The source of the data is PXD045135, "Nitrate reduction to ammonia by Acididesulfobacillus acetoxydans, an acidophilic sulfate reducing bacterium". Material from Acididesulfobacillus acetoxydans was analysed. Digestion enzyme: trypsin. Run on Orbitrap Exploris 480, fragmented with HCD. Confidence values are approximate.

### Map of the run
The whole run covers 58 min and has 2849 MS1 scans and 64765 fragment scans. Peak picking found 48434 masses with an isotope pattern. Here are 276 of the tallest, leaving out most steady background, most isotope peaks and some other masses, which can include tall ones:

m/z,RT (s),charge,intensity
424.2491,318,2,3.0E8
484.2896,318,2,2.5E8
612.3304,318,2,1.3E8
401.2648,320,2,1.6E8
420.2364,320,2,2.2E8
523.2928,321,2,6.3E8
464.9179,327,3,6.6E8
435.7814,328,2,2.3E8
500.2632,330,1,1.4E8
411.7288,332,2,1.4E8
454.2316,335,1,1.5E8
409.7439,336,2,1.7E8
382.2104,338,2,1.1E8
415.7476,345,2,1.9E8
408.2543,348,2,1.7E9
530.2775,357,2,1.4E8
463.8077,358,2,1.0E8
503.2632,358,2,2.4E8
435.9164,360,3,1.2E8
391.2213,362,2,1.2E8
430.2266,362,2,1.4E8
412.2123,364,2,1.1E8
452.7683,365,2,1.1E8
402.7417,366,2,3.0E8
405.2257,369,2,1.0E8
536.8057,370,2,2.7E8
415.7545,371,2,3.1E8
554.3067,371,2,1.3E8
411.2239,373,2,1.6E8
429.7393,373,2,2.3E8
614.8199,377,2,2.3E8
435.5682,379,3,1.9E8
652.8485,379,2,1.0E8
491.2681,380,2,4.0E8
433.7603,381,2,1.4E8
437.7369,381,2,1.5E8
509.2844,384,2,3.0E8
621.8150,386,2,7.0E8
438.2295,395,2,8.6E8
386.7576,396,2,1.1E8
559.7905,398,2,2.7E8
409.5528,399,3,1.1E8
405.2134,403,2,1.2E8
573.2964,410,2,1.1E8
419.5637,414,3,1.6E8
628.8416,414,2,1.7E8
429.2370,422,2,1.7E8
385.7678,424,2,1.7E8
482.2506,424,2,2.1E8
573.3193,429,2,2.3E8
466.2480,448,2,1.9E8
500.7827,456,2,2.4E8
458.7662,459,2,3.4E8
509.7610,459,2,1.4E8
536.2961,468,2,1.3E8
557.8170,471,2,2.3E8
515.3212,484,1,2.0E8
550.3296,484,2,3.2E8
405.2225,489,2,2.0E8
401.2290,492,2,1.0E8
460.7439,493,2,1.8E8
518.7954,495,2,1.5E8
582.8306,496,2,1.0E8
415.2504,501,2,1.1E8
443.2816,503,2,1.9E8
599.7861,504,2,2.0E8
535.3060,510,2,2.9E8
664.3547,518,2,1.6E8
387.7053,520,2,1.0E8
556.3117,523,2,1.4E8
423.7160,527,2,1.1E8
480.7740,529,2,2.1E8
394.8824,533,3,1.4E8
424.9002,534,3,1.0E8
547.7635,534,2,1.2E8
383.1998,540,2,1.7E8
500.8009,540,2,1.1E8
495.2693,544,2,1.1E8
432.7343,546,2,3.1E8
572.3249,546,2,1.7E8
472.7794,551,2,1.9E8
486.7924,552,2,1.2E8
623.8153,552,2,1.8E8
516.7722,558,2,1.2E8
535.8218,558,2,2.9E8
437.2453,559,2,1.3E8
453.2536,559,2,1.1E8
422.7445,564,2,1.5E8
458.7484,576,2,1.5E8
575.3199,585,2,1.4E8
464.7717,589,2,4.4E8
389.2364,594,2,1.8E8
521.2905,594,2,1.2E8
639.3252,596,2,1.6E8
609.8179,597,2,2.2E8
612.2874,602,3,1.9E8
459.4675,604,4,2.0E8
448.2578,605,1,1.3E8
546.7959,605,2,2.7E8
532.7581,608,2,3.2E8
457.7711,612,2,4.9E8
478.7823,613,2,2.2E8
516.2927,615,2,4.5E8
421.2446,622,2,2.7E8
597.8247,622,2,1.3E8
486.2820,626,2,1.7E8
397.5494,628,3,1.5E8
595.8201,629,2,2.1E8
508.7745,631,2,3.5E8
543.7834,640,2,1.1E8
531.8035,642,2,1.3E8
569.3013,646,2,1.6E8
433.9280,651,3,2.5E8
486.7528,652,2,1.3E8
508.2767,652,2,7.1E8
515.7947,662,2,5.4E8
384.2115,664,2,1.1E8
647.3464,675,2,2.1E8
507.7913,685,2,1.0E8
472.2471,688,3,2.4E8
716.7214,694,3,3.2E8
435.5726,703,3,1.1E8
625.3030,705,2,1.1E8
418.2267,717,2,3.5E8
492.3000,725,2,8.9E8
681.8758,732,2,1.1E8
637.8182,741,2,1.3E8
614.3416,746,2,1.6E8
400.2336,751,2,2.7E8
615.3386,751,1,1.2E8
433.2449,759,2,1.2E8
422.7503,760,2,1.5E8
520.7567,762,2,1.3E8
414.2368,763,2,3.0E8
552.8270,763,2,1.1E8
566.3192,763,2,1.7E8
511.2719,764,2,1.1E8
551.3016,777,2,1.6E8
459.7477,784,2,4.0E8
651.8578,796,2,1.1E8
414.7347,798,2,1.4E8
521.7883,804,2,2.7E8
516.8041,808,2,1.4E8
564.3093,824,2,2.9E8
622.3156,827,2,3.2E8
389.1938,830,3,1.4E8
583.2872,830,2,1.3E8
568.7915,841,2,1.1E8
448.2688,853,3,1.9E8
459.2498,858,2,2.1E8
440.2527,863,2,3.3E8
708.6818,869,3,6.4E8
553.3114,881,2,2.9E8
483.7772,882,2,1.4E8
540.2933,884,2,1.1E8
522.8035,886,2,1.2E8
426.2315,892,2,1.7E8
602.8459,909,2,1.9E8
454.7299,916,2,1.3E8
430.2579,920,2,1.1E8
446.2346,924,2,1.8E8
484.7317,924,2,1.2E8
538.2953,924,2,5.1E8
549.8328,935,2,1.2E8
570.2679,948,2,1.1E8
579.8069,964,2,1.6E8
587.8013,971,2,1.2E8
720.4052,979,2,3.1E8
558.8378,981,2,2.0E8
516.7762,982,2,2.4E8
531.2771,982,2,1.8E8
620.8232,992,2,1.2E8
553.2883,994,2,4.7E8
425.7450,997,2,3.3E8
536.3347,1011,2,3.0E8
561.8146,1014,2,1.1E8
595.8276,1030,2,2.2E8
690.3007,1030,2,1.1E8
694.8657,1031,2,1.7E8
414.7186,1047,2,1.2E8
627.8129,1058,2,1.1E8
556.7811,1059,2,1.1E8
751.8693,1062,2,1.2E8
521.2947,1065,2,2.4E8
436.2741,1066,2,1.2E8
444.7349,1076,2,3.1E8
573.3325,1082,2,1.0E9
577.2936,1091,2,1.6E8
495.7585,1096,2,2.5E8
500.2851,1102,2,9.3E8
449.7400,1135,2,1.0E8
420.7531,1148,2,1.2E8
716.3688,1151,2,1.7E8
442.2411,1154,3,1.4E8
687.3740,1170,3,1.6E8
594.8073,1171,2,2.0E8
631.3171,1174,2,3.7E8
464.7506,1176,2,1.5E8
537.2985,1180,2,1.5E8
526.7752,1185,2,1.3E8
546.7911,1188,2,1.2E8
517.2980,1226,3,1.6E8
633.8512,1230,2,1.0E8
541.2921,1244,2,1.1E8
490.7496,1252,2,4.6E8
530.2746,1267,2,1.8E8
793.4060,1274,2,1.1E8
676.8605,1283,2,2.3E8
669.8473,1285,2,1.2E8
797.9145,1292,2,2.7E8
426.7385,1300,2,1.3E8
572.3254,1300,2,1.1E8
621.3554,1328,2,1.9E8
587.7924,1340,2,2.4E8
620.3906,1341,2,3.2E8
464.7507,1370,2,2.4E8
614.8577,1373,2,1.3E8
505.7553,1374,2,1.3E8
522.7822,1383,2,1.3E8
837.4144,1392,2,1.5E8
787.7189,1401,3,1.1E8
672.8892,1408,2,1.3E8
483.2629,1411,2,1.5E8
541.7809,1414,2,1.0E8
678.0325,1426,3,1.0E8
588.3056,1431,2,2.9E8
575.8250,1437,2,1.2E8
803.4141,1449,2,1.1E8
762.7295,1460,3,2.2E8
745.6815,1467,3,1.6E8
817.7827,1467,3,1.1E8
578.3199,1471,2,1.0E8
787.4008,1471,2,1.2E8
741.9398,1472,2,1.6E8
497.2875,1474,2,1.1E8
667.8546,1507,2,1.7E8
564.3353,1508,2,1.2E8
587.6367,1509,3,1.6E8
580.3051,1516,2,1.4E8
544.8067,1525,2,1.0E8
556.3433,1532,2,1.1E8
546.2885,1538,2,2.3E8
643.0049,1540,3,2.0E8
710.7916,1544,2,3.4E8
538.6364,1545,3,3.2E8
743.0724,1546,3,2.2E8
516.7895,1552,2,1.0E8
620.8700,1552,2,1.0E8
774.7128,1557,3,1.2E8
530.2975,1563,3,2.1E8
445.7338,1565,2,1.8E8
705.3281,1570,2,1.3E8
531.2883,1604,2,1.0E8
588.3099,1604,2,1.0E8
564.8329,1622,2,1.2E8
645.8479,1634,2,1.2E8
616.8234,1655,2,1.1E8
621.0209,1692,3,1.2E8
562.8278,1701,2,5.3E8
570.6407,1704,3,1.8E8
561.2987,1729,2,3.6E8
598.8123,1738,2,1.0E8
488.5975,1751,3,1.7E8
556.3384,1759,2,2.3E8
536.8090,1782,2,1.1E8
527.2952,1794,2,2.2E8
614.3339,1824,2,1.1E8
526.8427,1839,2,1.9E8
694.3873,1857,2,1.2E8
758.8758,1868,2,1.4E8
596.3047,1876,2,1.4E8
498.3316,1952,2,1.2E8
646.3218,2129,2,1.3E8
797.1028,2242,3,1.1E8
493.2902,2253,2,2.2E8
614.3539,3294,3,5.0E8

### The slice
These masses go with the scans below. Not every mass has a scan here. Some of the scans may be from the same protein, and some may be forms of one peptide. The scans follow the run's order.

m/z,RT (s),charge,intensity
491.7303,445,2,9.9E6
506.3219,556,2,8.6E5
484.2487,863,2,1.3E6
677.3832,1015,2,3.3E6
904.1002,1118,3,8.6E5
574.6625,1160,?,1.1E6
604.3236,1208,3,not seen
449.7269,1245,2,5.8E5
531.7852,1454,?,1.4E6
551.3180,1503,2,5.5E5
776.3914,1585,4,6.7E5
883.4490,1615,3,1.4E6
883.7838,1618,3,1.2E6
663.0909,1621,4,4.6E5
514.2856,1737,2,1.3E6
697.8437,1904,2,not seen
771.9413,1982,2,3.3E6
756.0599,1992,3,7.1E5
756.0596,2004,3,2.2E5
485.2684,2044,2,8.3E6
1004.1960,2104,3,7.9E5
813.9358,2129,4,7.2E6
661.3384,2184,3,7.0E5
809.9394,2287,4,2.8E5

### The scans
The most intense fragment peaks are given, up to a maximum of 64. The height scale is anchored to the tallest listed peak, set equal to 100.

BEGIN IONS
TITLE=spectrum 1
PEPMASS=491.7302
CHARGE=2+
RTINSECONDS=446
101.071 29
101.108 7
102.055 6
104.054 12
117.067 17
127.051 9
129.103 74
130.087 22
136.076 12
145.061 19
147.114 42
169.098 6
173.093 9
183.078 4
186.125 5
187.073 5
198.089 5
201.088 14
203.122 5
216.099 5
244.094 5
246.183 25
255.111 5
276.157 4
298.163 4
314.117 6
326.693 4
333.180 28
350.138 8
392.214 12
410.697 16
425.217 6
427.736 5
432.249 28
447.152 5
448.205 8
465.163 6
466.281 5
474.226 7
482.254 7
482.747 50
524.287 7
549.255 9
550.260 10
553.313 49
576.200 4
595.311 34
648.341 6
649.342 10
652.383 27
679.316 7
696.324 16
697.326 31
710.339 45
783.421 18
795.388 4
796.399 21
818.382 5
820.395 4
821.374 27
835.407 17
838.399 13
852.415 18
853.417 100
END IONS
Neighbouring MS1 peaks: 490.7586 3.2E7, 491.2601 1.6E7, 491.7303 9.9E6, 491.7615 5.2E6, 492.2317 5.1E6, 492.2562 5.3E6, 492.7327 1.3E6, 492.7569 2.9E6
Proposed peptides:
  GSQDYGEVK | almost certain
From: Cob(I)yrinic acid a,c-diamide adenosyltransferase (DEACI_1920, A0A8S0XBI1)
Annotation: 101.071 is imm Q; 101.108 is imm K; 102.055 is imm E; 117.067 is a(2); 127.051 is b(2)-H2O; 129.103 is y(1)-H2O; 130.087 is y(1)-NH3; 136.076 is imm Y; 145.061 is b(2); 147.114 is y(1); 246.183 is y(2); 255.111 is b(3)-H2O; 298.163 is y(5)++; 350.138 is internal YGE; 410.697 is y(7)-H2O++; 432.249 is y(4); 465.163 is internal DYGE; 595.311 is y(5); 710.339 is y(6); 820.395 is y(7)-H2O; 821.374 is y(7)-NH3; 838.399 is y(7)
Probable second peptide in the scan: KGVFTDGEK/2 at m/z 490.76, with 186.125 is b(2); 276.157 is y(2); 333.180 is y(3); 448.205 is y(4); 549.255 is y(5); 648.341 is b(6); 696.324 is y(6); 795.388 is y(7); 852.415 is y(8)

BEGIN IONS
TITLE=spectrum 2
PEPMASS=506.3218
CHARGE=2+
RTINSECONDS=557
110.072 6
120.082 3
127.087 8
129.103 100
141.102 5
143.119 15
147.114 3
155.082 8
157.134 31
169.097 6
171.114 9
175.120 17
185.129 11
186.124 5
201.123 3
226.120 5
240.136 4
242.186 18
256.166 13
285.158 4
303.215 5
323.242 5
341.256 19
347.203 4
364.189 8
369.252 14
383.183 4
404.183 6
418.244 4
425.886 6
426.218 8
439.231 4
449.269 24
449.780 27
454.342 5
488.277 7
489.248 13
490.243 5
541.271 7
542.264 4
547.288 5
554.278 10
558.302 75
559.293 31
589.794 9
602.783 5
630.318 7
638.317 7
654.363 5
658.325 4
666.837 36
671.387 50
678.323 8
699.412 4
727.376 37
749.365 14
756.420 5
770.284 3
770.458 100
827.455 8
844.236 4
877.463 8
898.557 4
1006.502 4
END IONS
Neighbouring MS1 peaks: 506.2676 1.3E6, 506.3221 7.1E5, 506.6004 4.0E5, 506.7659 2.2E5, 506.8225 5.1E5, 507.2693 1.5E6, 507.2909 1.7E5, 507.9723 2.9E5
Proposed peptides:
  IKVLPQSAR | almost certain
From: Riboflavin synthase (DEACI_2502, A0A8S0VXE9)
Annotation: 175.120 is y(1); 242.186 is b(2); 323.242 is b(3)-H2O; 341.256 is b(3); 449.780 is y(8)++; 454.342 is b(4); 541.271 is y(5)-NH3; 558.302 is y(5); 654.363 is y(6)-NH3; 671.387 is y(6); 770.458 is y(7); 898.557 is y(8)
Probable second peptide in the scan: ALGPATEKAMEDRK/3 at m/z 506.27, with 147.114 is y(1); 185.129 is b(2); 303.215 is y(2); 418.244 is y(3); 547.288 is y(4); 749.365 is y(6); 877.463 is y(7); 1006.502 is y(8)

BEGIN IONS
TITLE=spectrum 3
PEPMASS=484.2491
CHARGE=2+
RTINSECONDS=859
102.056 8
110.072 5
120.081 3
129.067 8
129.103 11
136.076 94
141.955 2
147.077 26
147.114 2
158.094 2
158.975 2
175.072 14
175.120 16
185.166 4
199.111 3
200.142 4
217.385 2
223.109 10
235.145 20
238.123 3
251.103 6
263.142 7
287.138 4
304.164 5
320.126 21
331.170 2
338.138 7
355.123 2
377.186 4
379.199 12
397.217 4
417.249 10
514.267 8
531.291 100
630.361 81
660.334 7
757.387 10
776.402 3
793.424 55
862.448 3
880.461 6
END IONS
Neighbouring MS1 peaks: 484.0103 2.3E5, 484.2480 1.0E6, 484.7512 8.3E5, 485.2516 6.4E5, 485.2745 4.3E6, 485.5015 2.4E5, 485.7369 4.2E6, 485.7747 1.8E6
Proposed peptides:
  SSYVNLER | almost certain
From: Riboflavin synthase (DEACI_2502, A0A8S0VXE9)
Annotation: 102.056 is imm E; 136.076 is imm Y; 147.077 is a(2); 158.094 is y(1)-NH3; 175.072 is b(2); 175.120 is y(1); 223.109 is internal SY-CO; 235.145 is internal YV-CO; 251.103 is internal SY; 263.142 is internal YV; 287.138 is y(2)-NH3; 304.164 is y(2); 320.126 is b(3)-H2O; 338.138 is b(3); 377.186 is internal YVN; 397.217 is y(6)++; 417.249 is y(3); 514.267 is y(4)-NH3; 531.291 is y(4); 630.361 is y(5); 776.402 is y(6)-NH3; 793.424 is y(6); 862.448 is y(7)-H2O; 880.461 is y(7)

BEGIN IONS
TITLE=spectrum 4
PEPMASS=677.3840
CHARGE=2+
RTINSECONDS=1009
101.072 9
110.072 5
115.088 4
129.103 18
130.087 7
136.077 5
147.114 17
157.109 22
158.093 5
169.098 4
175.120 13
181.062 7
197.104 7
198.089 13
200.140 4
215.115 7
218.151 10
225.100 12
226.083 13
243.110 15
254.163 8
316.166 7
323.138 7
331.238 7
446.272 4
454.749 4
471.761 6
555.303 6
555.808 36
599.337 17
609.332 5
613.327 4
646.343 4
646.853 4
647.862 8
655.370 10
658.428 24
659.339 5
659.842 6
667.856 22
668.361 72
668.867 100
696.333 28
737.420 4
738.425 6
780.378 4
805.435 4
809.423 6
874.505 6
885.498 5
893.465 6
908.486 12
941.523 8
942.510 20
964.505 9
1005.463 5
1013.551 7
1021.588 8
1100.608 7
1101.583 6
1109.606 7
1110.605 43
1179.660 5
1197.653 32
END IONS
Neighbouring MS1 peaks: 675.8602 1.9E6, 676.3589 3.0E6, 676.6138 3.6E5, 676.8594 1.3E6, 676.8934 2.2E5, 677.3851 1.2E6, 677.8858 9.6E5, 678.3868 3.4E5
Proposed peptides:
  RPPETDLVLTGR | almost certain
From: Cob(I)yrinic acid a,c-diamide adenosyltransferase (DEACI_1920, A0A8S0XBI1)
Annotation: 157.109 is y(1)-H2O; 158.093 is y(1)-NH3; 175.120 is y(1); 215.115 is y(2)-NH3; 254.163 is b(2); 316.166 is y(3)-NH3; 446.272 is y(4); 454.749 is b(8)++; 599.337 is y(11)++; 658.428 is y(6); 668.867 is precursor-NH3++; 696.333 is b(6); 809.423 is b(7); 874.505 is y(8); 908.486 is b(8); 1021.588 is b(9); 1100.608 is y(10); 1179.660 is b(11); 1197.653 is y(11)
Probable second peptide in the scan: QNPAGFKYDLAK/2 at m/z 676.36, with 147.114 is y(1); 218.151 is y(2); 243.110 is b(2); 331.238 is y(3); 609.332 is y(5); 737.420 is y(6); 1109.606 is y(10)

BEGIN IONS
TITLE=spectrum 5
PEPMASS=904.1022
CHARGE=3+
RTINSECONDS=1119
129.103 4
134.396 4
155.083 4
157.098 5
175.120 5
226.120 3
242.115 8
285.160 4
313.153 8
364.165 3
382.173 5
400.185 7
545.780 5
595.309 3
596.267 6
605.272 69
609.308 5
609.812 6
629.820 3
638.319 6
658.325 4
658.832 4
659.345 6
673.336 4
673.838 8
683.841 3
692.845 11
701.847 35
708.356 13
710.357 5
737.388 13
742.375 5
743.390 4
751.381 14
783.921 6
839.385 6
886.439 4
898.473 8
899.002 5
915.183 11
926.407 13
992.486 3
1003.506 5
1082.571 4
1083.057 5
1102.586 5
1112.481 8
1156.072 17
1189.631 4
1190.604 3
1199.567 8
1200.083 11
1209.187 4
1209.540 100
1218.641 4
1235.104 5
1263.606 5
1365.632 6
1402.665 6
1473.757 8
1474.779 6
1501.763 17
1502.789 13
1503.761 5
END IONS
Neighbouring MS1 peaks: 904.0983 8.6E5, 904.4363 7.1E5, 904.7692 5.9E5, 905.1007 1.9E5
Proposed peptides:
  SPGASPGRPAGGPGAGAGVPGESMGGGFGASR | highly likely
From: LysM domain protein (DEACI_1543, A0A8S0X5F8)
Annotation: 155.083 is internal PG; 157.098 is a(2); 175.120 is y(1); 226.120 is internal PGA; 242.115 is b(3); 285.160 is a(4); 313.153 is b(4); 382.173 is b(5)-H2O; 400.185 is b(5); 596.267 is y(13)-H2O++; 605.272 is y(13)++; 609.308 is b(15)++; 609.812 is b(15)++ 13C; 673.336 is b(17)++; 692.845 is b(18)-H2O++; 701.847 is b(18)++; 708.356 is y(8); 710.357 is b(8); 742.375 is b(19)-H2O++; 751.381 is b(19)++; 839.385 is y(9); 926.407 is y(10); 992.486 is b(12); 1112.481 is y(12); 1156.072 is y(27)++; 1199.567 is y(28)++; 1209.540 is y(13); 1235.104 is y(29)++; 1263.606 is y(30)++; 1365.632 is y(15); 1473.757 is a(19); 1501.763 is b(19)

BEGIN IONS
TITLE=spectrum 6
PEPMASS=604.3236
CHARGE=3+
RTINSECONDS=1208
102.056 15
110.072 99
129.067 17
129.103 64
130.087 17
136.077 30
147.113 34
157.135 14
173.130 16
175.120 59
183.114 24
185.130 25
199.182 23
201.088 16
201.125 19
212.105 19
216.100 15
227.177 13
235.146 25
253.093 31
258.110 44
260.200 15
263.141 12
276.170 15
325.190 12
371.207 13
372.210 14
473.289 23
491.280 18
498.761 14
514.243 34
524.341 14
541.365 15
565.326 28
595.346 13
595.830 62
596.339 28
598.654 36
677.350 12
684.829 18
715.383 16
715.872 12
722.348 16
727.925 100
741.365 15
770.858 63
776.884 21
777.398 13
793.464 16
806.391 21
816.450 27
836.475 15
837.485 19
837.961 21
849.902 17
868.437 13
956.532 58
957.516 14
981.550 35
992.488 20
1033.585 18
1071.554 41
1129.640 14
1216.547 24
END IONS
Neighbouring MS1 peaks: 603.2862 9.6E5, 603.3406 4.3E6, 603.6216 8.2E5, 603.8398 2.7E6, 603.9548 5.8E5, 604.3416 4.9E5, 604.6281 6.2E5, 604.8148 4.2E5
Proposed peptides: no peptide assigned

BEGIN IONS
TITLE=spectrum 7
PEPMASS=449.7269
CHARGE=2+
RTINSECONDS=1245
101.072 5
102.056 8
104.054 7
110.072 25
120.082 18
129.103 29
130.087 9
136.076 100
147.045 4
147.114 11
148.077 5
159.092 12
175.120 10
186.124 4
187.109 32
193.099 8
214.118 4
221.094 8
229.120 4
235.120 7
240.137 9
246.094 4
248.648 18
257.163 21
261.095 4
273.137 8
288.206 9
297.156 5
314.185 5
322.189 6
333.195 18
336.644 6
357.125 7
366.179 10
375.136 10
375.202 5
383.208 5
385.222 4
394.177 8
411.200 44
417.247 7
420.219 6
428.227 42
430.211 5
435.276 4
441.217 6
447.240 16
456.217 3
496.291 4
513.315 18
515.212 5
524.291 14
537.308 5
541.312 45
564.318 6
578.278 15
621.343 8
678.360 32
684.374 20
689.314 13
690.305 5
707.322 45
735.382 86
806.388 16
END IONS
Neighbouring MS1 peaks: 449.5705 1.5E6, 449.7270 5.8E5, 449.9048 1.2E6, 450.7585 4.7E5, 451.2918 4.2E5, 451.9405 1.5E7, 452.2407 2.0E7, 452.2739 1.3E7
Proposed peptides:
  YGGGFEIR | almost certain
From: FeS cluster biogenesis (DEACI_1808, A0A8S0Y2T1)
Annotation: 102.056 is imm E; 120.082 is imm F; 136.076 is imm Y; 175.120 is y(1); 193.099 is a(2); 221.094 is b(2); 288.206 is y(2); 417.247 is y(3); 441.217 is precursor-NH3++; 564.318 is y(4); 621.343 is y(5); 678.360 is y(6); 735.382 is y(7)
Probable second peptide in the scan: KGQNIVEMNWK/3 at m/z 449.57, with 147.114 is y(1); 186.124 is b(2); 314.185 is b(3); 333.195 is y(2); 428.227 is b(4); 447.240 is y(3); 541.312 is b(5); 578.278 is y(4); 707.322 is y(5); 806.388 is y(6)

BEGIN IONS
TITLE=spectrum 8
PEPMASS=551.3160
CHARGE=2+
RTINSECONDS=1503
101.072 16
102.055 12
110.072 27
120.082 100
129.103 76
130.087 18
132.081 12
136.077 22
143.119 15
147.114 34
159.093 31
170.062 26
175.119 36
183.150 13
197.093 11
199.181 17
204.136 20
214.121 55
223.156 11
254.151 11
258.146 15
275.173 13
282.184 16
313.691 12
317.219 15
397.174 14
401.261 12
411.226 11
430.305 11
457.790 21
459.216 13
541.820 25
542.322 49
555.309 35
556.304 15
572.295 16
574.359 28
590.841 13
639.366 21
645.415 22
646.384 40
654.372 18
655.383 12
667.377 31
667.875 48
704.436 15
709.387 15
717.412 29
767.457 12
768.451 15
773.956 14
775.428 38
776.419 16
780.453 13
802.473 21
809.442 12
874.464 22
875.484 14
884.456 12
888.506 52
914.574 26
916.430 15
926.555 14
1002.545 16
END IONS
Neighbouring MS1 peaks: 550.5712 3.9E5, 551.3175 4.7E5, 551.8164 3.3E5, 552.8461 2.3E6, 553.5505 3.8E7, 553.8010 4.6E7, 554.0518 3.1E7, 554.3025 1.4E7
Proposed peptides:
  VNLETDLIGK | almost certain
From: Riboflavin synthase (DEACI_2502, A0A8S0VXE9)
Annotation: 102.055 is imm E; 129.103 is y(1)-H2O; 130.087 is y(1)-NH3; 147.114 is y(1); 197.093 is b(2)-NH3; 204.136 is y(2); 214.121 is b(2); 317.219 is y(3); 430.305 is y(4); 646.384 is y(6); 775.428 is y(7); 888.506 is y(8); 1002.545 is y(9)

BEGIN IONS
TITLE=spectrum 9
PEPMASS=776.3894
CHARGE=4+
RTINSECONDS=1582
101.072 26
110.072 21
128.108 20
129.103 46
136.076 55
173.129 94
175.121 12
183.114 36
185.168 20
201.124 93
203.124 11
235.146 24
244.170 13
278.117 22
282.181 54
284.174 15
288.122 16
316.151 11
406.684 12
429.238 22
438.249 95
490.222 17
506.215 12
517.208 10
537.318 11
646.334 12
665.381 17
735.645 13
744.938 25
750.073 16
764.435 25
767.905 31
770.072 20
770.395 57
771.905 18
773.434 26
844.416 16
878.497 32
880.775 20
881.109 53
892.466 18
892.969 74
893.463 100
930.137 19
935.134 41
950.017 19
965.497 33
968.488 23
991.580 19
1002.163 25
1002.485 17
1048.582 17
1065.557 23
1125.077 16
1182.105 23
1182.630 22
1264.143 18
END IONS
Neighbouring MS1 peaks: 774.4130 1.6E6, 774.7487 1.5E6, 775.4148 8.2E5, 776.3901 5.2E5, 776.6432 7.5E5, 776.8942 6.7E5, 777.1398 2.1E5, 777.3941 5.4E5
Proposed peptides:
  VTVYNYDGGSHDFVSKDLNLNVQVPGHK | highly likely
From: Cupredoxin (DEACI_1112, A0A8S0W7A7)
Annotation: 101.072 is imm Q; 110.072 is imm H; 129.103 is y(1)-H2O; 136.076 is imm Y; 173.129 is a(2); 183.114 is b(2)-H2O; 201.124 is b(2); 282.181 is b(3)-H2O; 284.174 is y(2); 438.249 is y(4); 537.318 is y(5); 665.381 is y(6); 750.073 is y(21)+++; 764.435 is y(7); 771.905 is precursor-H2O++++; 878.497 is y(8); 880.775 is y(24)+++; 881.109 is y(24)+++ 13C; 935.134 is y(25)+++; 991.580 is y(9); 1182.105 is y(22)++

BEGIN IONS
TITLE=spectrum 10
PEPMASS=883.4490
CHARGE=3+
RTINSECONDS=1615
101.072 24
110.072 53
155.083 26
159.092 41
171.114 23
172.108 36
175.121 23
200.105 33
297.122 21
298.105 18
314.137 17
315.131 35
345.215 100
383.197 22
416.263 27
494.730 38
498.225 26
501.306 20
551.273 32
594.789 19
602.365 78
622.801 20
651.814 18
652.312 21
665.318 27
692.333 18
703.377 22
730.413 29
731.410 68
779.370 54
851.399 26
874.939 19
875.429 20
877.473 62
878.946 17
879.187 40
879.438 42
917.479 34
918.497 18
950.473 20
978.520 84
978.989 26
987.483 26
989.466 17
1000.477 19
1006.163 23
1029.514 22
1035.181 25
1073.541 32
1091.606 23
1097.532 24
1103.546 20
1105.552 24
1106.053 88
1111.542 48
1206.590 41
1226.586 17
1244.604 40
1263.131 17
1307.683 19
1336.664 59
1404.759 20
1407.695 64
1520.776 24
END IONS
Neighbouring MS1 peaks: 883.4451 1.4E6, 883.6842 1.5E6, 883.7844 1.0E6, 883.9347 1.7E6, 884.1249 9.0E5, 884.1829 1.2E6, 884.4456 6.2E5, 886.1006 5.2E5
Proposed peptides:
  LGSDGKLHDSFSPTDLTFTQGVPTK | highly likely
From: Cupredoxin (DEACI_1112, A0A8S0W7A7)
Annotation: 101.072 is imm Q; 110.072 is imm H; 171.114 is b(2); 314.137 is internal PTD; 345.215 is y(3); 501.306 is y(5); 622.801 is b(12)++; 730.413 is y(7); 779.370 is b(15)++; 877.473 is y(8); 978.520 is y(9); 989.466 is y(18)++; 1091.606 is y(10); 1226.586 is b(12)-H2O; 1244.604 is b(12); 1307.683 is y(12); 1404.759 is y(13)

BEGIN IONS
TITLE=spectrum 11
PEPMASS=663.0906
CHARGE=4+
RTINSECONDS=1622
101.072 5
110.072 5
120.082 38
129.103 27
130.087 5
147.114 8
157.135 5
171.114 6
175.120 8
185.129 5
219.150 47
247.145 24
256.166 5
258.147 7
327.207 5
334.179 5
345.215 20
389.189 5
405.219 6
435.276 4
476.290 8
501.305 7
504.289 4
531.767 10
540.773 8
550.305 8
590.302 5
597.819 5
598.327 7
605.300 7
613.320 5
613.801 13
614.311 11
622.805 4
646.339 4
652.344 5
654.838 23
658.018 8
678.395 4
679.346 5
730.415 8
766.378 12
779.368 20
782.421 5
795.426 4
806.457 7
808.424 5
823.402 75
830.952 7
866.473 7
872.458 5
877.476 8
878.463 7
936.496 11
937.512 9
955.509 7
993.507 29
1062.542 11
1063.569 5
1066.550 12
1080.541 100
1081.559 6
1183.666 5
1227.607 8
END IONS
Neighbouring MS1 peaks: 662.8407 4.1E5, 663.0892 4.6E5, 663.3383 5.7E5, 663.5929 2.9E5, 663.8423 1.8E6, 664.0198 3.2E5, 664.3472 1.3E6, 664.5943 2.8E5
Proposed peptides:
  LGSDGKLHDSFSPTDLTFTQGVPTK at M+1 | highly likely
From: Cupredoxin (DEACI_1112, A0A8S0W7A7)
Annotation: 101.072 is imm Q; 110.072 is imm H; 120.082 is imm F; 129.103 is y(1)-H2O; 130.087 is y(1)-NH3; 147.114 is y(1); 171.114 is b(2); 258.147 is b(3); 327.207 is y(3)-H2O; 345.215 is y(3); 501.305 is y(5); 613.801 is b(12)-H2O++; 622.805 is b(12)++; 730.415 is y(7); 779.368 is b(15)++; 808.424 is b(8); 877.476 is y(8)

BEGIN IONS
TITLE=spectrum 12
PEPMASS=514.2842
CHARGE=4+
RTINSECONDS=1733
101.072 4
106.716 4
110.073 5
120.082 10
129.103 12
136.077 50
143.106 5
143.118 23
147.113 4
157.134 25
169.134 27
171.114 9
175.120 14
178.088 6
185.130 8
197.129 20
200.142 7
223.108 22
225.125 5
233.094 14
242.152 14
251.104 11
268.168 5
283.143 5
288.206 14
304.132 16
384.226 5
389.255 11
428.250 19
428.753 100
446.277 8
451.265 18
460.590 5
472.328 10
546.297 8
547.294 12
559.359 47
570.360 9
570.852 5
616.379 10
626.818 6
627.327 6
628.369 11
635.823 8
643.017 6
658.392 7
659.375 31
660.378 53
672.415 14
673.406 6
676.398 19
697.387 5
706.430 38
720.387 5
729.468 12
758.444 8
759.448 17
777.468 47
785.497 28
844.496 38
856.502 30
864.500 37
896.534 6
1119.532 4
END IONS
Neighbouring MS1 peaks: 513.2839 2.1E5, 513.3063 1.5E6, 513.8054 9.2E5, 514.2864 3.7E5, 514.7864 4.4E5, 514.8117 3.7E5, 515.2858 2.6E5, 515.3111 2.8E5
Proposed peptides:
  LGSDGKLHDIFSPANLTIR | highly likely
From: Cupredoxin (DEACI_1112, A0A8S0W7A7)
Annotation: 110.073 is imm H; 120.082 is imm F; 143.118 is a(2); 171.114 is b(2); 175.120 is y(1); 288.206 is y(2); 384.226 is y(7)-NH3++; 389.255 is y(3); 616.379 is y(5); 626.818 is b(12)-H2O++; 627.327 is b(18)+++; 635.823 is b(12)++
Probable second peptide in the scan: YSAFSAILR/2 at m/z 514.29, with 251.104 is b(2); 472.328 is y(4); 559.359 is y(5); 706.430 is y(6); 777.468 is y(7); 864.500 is y(8)

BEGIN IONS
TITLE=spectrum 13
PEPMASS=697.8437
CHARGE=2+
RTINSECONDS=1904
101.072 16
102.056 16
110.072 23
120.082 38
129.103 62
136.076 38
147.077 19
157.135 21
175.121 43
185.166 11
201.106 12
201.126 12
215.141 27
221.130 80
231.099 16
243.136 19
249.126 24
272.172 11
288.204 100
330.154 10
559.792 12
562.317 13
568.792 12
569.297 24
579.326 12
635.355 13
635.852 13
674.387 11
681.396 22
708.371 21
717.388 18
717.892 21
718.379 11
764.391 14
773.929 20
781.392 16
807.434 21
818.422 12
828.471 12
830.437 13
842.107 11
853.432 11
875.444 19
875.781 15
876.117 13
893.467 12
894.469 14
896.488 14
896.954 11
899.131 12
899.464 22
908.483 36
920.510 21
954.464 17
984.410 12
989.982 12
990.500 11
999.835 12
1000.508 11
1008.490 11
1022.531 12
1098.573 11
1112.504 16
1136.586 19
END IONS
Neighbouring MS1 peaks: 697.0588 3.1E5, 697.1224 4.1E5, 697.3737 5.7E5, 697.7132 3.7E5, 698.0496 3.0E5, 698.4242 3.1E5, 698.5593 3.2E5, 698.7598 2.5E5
Proposed peptides:
  EEPMTVEGFLSR | almost certain
From: Peroxiredoxin (DEACI_2586, A0A8S0Y3B6)
Annotation: 102.056 is a(1); 120.082 is imm F; 175.121 is y(1); 231.099 is a(2); 559.792 is y(10)-H2O++; 568.792 is y(10)++; 579.326 is y(5); 708.371 is y(6); 807.434 is y(7); 908.483 is y(8); 1136.586 is y(10)

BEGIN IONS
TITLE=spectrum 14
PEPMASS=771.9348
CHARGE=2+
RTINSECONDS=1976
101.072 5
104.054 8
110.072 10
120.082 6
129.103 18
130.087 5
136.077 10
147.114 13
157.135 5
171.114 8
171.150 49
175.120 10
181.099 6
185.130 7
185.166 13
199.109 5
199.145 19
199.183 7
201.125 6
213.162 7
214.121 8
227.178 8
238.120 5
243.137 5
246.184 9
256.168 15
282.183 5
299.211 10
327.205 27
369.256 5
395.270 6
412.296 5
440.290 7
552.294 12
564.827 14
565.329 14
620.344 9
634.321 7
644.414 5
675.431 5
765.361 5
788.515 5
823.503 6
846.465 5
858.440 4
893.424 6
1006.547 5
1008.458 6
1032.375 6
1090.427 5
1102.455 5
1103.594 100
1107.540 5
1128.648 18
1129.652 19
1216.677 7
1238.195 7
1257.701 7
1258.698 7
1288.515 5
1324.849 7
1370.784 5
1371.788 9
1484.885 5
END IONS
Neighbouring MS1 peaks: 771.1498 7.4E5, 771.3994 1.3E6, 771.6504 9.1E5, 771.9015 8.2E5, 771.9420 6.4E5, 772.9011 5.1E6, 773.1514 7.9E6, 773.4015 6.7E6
Proposed peptides:
  IAAALPGFVLEQTGR | highly likely
From: Cob(I)yrinic acid a,c-diamide adenosyltransferase (DEACI_1920, A0A8S0XBI1)
Annotation: 101.072 is imm Q; 120.082 is imm F; 157.135 is a(2); 175.120 is y(1); 185.130 is b(2); 214.121 is internal AAA; 256.168 is b(3); 282.183 is internal ALP; 299.211 is a(4); 327.205 is b(4); 412.296 is a(5); 440.290 is b(5); 552.294 is y(10)++; 1006.547 is y(9); 1103.594 is y(10); 1216.677 is y(11)

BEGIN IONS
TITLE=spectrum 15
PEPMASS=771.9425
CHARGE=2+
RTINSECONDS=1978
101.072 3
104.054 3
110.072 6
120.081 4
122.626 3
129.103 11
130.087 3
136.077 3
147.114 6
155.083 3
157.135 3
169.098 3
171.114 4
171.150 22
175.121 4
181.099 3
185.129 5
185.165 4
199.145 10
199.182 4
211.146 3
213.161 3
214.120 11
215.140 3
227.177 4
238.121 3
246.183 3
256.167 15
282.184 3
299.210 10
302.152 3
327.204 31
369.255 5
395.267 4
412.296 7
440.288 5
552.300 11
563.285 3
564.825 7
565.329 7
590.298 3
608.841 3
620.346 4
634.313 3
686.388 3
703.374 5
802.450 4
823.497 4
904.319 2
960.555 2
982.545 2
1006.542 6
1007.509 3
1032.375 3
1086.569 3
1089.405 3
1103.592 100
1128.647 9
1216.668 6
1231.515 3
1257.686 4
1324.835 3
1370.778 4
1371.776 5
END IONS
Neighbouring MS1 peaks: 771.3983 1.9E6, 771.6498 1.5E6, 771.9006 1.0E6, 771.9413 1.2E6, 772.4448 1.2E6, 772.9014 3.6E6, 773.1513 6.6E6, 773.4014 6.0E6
Same precursor as scan 14 and at about the same time. The peaks in common include that scan's b(3), b(4), b(5), y(1), y(9), y(10), y(10)++ and y(11).
Proposed peptides:
  IAAALPGFVLEQTGR | almost certain
From: Cob(I)yrinic acid a,c-diamide adenosyltransferase (DEACI_1920, A0A8S0XBI1)
Annotation: 101.072 is imm Q; 120.081 is imm F; 155.083 is internal PG; 157.135 is a(2); 175.121 is y(1); 185.129 is b(2); 185.165 is internal VL-CO; 211.146 is internal LP; 213.161 is internal VL; 214.120 is internal AAA; 256.167 is b(3); 282.184 is internal ALP; 299.210 is a(4); 302.152 is internal PGF; 327.204 is b(4); 412.296 is a(5); 440.288 is b(5); 552.300 is y(10)++; 590.298 is y(5); 608.841 is y(11)++; 703.374 is y(6); 802.450 is y(7); 1006.542 is y(9); 1086.569 is y(10)-NH3; 1103.592 is y(10); 1216.668 is y(11)

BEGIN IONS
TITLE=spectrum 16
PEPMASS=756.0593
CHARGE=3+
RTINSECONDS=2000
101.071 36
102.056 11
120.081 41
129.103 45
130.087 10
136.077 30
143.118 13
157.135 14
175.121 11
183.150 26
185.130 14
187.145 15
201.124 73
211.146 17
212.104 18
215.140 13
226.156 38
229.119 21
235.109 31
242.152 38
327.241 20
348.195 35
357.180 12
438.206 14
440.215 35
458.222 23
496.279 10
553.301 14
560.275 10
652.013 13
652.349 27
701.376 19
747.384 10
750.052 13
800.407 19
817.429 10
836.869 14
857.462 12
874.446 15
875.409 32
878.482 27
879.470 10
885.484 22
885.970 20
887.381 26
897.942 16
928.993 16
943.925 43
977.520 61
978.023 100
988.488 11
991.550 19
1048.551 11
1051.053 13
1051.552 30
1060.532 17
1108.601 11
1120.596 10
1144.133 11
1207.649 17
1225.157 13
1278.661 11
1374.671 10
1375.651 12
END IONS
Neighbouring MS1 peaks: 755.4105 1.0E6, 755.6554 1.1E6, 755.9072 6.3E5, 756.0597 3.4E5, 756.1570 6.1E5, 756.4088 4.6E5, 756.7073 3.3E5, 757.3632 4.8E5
Proposed peptides:
  QRNFAEEIASELSYRPVEK | highly likely
From: Uncharacterized protein (DEACI_2578, A0A8S0WPN9)
Annotation: 101.071 is a(1); 102.056 is imm E; 120.081 is imm F; 129.103 is y(1)-H2O; 130.087 is y(1)-NH3; 136.077 is imm Y; 438.206 is b(7)++; 496.279 is y(8)++; 750.052 is precursor-H2O+++; 875.409 is b(7); 878.482 is y(7); 897.942 is b(15)++; 988.488 is b(8); 991.550 is y(8); 1060.532 is b(18)++; 1120.596 is y(9); 1207.649 is y(10); 1278.661 is y(11)

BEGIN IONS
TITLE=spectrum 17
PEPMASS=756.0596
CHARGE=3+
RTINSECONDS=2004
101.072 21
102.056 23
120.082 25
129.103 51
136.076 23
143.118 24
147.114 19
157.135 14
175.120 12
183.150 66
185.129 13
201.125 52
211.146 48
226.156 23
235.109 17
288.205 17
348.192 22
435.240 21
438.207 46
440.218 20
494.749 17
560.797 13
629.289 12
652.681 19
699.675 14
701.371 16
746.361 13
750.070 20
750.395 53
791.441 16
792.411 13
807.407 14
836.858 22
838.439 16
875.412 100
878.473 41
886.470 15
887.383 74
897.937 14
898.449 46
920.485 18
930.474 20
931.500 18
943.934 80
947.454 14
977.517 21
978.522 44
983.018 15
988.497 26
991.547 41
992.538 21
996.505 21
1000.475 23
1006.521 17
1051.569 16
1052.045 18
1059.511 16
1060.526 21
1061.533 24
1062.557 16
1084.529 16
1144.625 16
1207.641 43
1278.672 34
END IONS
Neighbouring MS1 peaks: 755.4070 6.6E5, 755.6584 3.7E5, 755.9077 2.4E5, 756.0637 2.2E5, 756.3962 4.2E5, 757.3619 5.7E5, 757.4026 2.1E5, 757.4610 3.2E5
Same precursor as scan 16 and at about the same time. Shared peaks include that scan's b(7)++, b(8), b(15)++, b(18)++, y(7), y(8), y(10) and y(11).
Proposed peptides:
  QRNFAEEIASELSYRPVEK | almost certain
From: Uncharacterized protein (DEACI_2578, A0A8S0WPN9)
Annotation: 101.072 is a(1); 102.056 is imm E; 120.082 is imm F; 129.103 is y(1)-H2O; 136.076 is imm Y; 147.114 is y(1); 438.207 is b(7)++; 494.749 is b(8)++; 560.797 is y(9)++; 629.289 is b(11)-H2O++; 746.361 is b(6); 791.441 is y(6); 875.412 is b(7); 878.473 is y(7); 897.937 is b(15)++; 988.497 is b(8); 991.547 is y(8); 1059.511 is b(9); 1060.526 is b(18)++; 1207.641 is y(10); 1278.672 is y(11)

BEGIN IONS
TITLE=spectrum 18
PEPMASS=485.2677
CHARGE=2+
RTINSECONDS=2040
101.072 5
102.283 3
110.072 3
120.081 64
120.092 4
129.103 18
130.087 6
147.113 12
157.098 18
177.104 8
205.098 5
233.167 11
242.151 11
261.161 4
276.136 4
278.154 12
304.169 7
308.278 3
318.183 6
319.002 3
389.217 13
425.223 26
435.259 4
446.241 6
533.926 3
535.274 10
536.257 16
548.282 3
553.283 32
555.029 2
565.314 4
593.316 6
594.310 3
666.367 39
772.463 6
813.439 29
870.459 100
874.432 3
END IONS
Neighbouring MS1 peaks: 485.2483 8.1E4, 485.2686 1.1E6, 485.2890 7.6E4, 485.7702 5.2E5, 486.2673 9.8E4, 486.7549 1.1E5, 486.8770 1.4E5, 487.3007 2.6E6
Proposed peptides:
  VGFLQFMK | almost certain
From: Cob(I)yrinic acid a,c-diamide adenosyltransferase (DEACI_1920, A0A8S0XBI1)
Annotation: 101.072 is imm Q; 120.081 is imm F; 129.103 is a(2); 130.087 is y(1)-NH3; 147.113 is y(1); 157.098 is b(2); 177.104 is internal GF-CO; 205.098 is internal GF; 233.167 is internal FL-CO; 242.151 is internal LQ; 261.161 is internal FL; 276.136 is internal QF; 278.154 is y(2); 304.169 is b(3); 318.183 is internal GFL; 389.217 is internal FLQ; 425.223 is y(3); 446.241 is internal GFLQ; 535.274 is y(4)-H2O; 536.257 is y(4)-NH3; 553.283 is y(4); 666.367 is y(5); 813.439 is y(6); 870.459 is y(7)

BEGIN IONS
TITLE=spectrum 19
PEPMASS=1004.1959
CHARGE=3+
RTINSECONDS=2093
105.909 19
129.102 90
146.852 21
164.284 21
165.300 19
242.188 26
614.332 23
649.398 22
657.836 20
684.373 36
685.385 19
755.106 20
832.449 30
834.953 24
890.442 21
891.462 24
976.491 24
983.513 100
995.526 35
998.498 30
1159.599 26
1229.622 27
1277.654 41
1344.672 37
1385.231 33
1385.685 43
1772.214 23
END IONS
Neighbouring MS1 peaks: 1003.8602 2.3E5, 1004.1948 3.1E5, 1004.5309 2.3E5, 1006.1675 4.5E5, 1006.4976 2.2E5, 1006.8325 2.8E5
Proposed peptides: not identified

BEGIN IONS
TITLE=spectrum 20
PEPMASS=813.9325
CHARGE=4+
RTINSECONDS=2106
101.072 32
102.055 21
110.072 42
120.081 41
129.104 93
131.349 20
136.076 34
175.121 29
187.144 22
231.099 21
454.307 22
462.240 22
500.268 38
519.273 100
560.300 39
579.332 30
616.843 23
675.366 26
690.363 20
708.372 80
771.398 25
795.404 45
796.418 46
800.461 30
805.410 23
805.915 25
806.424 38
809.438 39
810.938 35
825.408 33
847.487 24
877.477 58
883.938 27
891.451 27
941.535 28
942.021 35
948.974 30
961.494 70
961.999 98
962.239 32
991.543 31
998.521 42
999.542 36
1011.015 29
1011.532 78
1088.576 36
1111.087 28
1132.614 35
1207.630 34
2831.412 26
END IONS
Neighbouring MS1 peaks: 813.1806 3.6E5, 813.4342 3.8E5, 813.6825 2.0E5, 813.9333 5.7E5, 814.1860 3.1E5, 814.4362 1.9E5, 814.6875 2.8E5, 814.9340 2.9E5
Compared with scan 13, this peptide measures about 1858.03 Da heavier. Shared peaks include scan 13's y(1), y(5) and y(6).
Proposed peptides:
  IFKENYPVQIVGVNLKEEPM(+15.99)TVEGFLSR | highly likely
From: Peroxiredoxin (DEACI_2586, A0A8S0Y3B6)
Annotation: 101.072 is imm Q; 102.055 is imm E; 120.081 is imm F; 136.076 is imm Y; 175.121 is y(1); 560.300 is b(9)++; 579.332 is y(5); 616.843 is b(10)++; 690.363 is y(6)-H2O; 708.372 is y(6); 795.404 is b(6); 809.438 is precursor-H2O++++; 961.494 is y(17)++; 961.999 is y(17)++ 13C; 991.543 is b(8); 1088.576 is y(10)-CH4SO

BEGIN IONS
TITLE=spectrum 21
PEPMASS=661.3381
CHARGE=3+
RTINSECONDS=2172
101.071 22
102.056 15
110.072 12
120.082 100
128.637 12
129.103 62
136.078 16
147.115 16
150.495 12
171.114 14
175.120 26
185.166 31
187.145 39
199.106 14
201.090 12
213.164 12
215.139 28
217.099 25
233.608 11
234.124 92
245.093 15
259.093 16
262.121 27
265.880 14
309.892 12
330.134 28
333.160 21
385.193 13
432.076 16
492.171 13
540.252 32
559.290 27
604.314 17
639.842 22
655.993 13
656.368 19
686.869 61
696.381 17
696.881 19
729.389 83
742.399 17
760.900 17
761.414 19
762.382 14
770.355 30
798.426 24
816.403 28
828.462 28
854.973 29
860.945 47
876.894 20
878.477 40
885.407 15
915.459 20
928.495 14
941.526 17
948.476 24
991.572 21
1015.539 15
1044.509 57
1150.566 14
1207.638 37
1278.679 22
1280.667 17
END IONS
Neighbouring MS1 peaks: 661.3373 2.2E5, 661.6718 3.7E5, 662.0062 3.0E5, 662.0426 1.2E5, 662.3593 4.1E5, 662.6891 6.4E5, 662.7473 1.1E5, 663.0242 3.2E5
Relative to scan 16, this peptide measures about 284.16 Da lighter. Recurring here: scan 16's y(7), y(8), y(10) and y(11).
Proposed peptides:
  NFAEEIASELSYRPVEK | almost certain
From: Uncharacterized protein (DEACI_2578, A0A8S0WPN9)
Annotation: 102.056 is imm E; 120.082 is imm F; 129.103 is y(1)-H2O; 136.078 is imm Y; 147.115 is y(1); 234.124 is a(2); 245.093 is b(2)-NH3; 262.121 is b(2); 330.134 is internal AEE; 333.160 is b(3); 604.314 is y(10)++; 639.842 is y(11)++; 696.381 is y(12)++; 696.881 is y(12)++ 13C; 760.900 is y(13)++; 860.945 is y(15)++; 878.477 is y(7); 991.572 is y(8); 1207.638 is y(10); 1278.679 is y(11)

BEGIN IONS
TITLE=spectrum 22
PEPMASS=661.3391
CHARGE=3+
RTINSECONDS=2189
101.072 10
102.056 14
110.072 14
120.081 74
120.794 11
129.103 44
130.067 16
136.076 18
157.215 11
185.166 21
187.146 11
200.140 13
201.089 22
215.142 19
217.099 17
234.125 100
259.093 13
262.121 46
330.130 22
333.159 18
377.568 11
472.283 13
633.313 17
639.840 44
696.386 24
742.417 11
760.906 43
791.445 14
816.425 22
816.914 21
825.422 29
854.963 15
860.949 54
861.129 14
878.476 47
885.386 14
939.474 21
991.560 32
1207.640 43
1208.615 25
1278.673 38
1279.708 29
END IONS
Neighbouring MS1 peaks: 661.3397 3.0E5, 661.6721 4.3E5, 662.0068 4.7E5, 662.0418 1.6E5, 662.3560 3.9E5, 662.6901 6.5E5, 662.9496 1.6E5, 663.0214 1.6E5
Same precursor as scan 21 and at about the same time. The peaks in common include that scan's y(7), y(8), y(10), y(11), y(11)++, y(12)++, y(13)++ and y(15)++.
Proposed peptides:
  NFAEEIASELSYRPVEK | almost certain
From: Uncharacterized protein (DEACI_2578, A0A8S0WPN9)
Annotation: 102.056 is imm E; 120.081 is imm F; 129.103 is y(1)-H2O; 130.067 is y(2)-NH3++; 136.076 is imm Y; 201.089 is internal AE; 234.125 is a(2); 259.093 is internal EE; 262.121 is b(2); 330.130 is internal AEE; 333.159 is b(3); 472.283 is y(4); 639.840 is y(11)++; 696.386 is y(12)++; 760.906 is y(13)++; 791.445 is y(6); 816.425 is y(14)-H2O++; 816.914 is y(14)-NH3++; 825.422 is y(14)++; 860.949 is y(15)++; 878.476 is y(7); 991.560 is y(8); 1207.640 is y(10); 1278.673 is y(11)

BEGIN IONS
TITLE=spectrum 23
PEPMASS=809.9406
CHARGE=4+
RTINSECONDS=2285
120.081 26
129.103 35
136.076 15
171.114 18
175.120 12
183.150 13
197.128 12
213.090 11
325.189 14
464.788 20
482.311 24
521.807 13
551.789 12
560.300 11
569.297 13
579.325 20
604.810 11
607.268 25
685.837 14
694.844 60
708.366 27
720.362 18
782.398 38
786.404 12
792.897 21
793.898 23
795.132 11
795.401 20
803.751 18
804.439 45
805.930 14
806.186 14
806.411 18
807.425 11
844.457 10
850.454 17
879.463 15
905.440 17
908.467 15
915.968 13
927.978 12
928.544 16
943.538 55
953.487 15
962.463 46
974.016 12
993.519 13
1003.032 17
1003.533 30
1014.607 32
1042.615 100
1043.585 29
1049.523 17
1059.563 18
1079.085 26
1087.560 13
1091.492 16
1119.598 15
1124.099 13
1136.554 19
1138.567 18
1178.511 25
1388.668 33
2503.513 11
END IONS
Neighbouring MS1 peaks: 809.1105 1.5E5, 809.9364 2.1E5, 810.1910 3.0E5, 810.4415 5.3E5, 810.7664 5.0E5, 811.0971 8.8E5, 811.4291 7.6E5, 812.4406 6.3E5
Relative to scan 20, this peptide measures about 15.97 Da lighter. Recurring here: that scan's b(6), b(9)++, y(1), y(5) and y(6).
Proposed peptides:
  IFKENYPVQIVGVNLKEEPMTVEGFLSR | highly likely
From: Peroxiredoxin (DEACI_2586, A0A8S0Y3B6)
Annotation: 120.081 is imm F; 136.076 is imm Y; 175.120 is y(1); 551.789 is b(9)-NH3++; 560.300 is b(9)++; 579.325 is y(5); 708.366 is y(6); 795.401 is b(6); 807.425 is y(7); 908.467 is y(8); 915.968 is y(16)-H2O++; 953.487 is y(17)++; 1003.032 is y(18)++; 1003.533 is y(18)++ 13C; 1059.563 is y(19)++; 1119.598 is b(9)
Probable second peptide in the scan: VLVRVDFNVPLSEGGQITDDTR/3 at m/z 810.76, with 607.268 is y(5); 943.538 is b(8); 1091.492 is y(10); 1388.668 is y(13)

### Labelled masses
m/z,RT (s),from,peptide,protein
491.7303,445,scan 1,GSQDYGEVK,"Cob(I)yrinic acid a,c-diamide adenosyltransferase (A0A8S0XBI1)"
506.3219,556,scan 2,IKVLPQSAR,Riboflavin synthase (A0A8S0VXE9)
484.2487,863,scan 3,SSYVNLER,Riboflavin synthase (A0A8S0VXE9)
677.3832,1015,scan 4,RPPETDLVLTGR,"Cob(I)yrinic acid a,c-diamide adenosyltransferase (A0A8S0XBI1)"
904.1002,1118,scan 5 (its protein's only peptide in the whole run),SPGASPGRPAGGPGAGAGVPGESMGGGFGASR,LysM domain protein (A0A8S0X5F8) (rests on one peptide)
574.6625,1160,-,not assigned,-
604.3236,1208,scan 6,not assigned,-
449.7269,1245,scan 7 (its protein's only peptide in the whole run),YGGGFEIR,FeS cluster biogenesis (A0A8S0Y2T1) (rests on one peptide)
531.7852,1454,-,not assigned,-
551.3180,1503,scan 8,VNLETDLIGK,Riboflavin synthase (A0A8S0VXE9)
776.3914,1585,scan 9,VTVYNYDGGSHDFVSKDLNLNVQVPGHK,Cupredoxin (A0A8S0W7A7)
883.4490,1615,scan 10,LGSDGKLHDSFSPTDLTFTQGVPTK,Cupredoxin (A0A8S0W7A7)
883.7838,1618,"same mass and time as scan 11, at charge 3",LGSDGKLHDSFSPTDLTFTQGVPTK at M+1,Cupredoxin (A0A8S0W7A7)
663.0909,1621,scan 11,LGSDGKLHDSFSPTDLTFTQGVPTK at M+1,Cupredoxin (A0A8S0W7A7)
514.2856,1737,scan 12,LGSDGKLHDIFSPANLTIR,Cupredoxin (A0A8S0W7A7)
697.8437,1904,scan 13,EEPMTVEGFLSR,Peroxiredoxin (A0A8S0Y3B6)
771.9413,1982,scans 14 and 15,IAAALPGFVLEQTGR,"Cob(I)yrinic acid a,c-diamide adenosyltransferase (A0A8S0XBI1)"
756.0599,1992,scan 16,QRNFAEEIASELSYRPVEK,Uncharacterized protein (A0A8S0WPN9)
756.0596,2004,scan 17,QRNFAEEIASELSYRPVEK,Uncharacterized protein (A0A8S0WPN9)
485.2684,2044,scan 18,VGFLQFMK,"Cob(I)yrinic acid a,c-diamide adenosyltransferase (A0A8S0XBI1)"
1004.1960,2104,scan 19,not assigned,-
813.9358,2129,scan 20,IFKENYPVQIVGVNLKEEPM(+15.99)TVEGFLSR,Peroxiredoxin (A0A8S0Y3B6)
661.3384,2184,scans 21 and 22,NFAEEIASELSYRPVEK,Uncharacterized protein (A0A8S0WPN9)
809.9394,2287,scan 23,IFKENYPVQIVGVNLKEEPMTVEGFLSR,Peroxiredoxin (A0A8S0Y3B6)

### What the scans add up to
- Scans 1, 4, 14, 15 and 18: 4 peptides of Cob(I)yrinic acid a,c-diamide adenosyltransferase (DEACI_1920, A0A8S0XBI1). These scans cover residues 33-64 and 126-137 of its 172 residues.
- Scans 2, 3 and 8: 3 peptides of Riboflavin synthase (DEACI_2502, A0A8S0VXE9). These scans cover residues 15-23, 78-85 and 178-187 of its 240 residues.
- Scans 9, 10, 11 and 12: 3 peptides of Cupredoxin (DEACI_1112, A0A8S0W7A7). These scans cover residues 62-86, 191-209 and 215-242 of its 300 residues.
- Scans 13, 20 and 23: 2 peptides of Peroxiredoxin (DEACI_2586, A0A8S0Y3B6). These scans cover residues 152-179 of its 240 residues.
- Scans 16, 17, 21 and 22: 2 peptides of Uncharacterized protein (DEACI_2578, A0A8S0WPN9). These scans cover residues 43-61 of its 170 residues.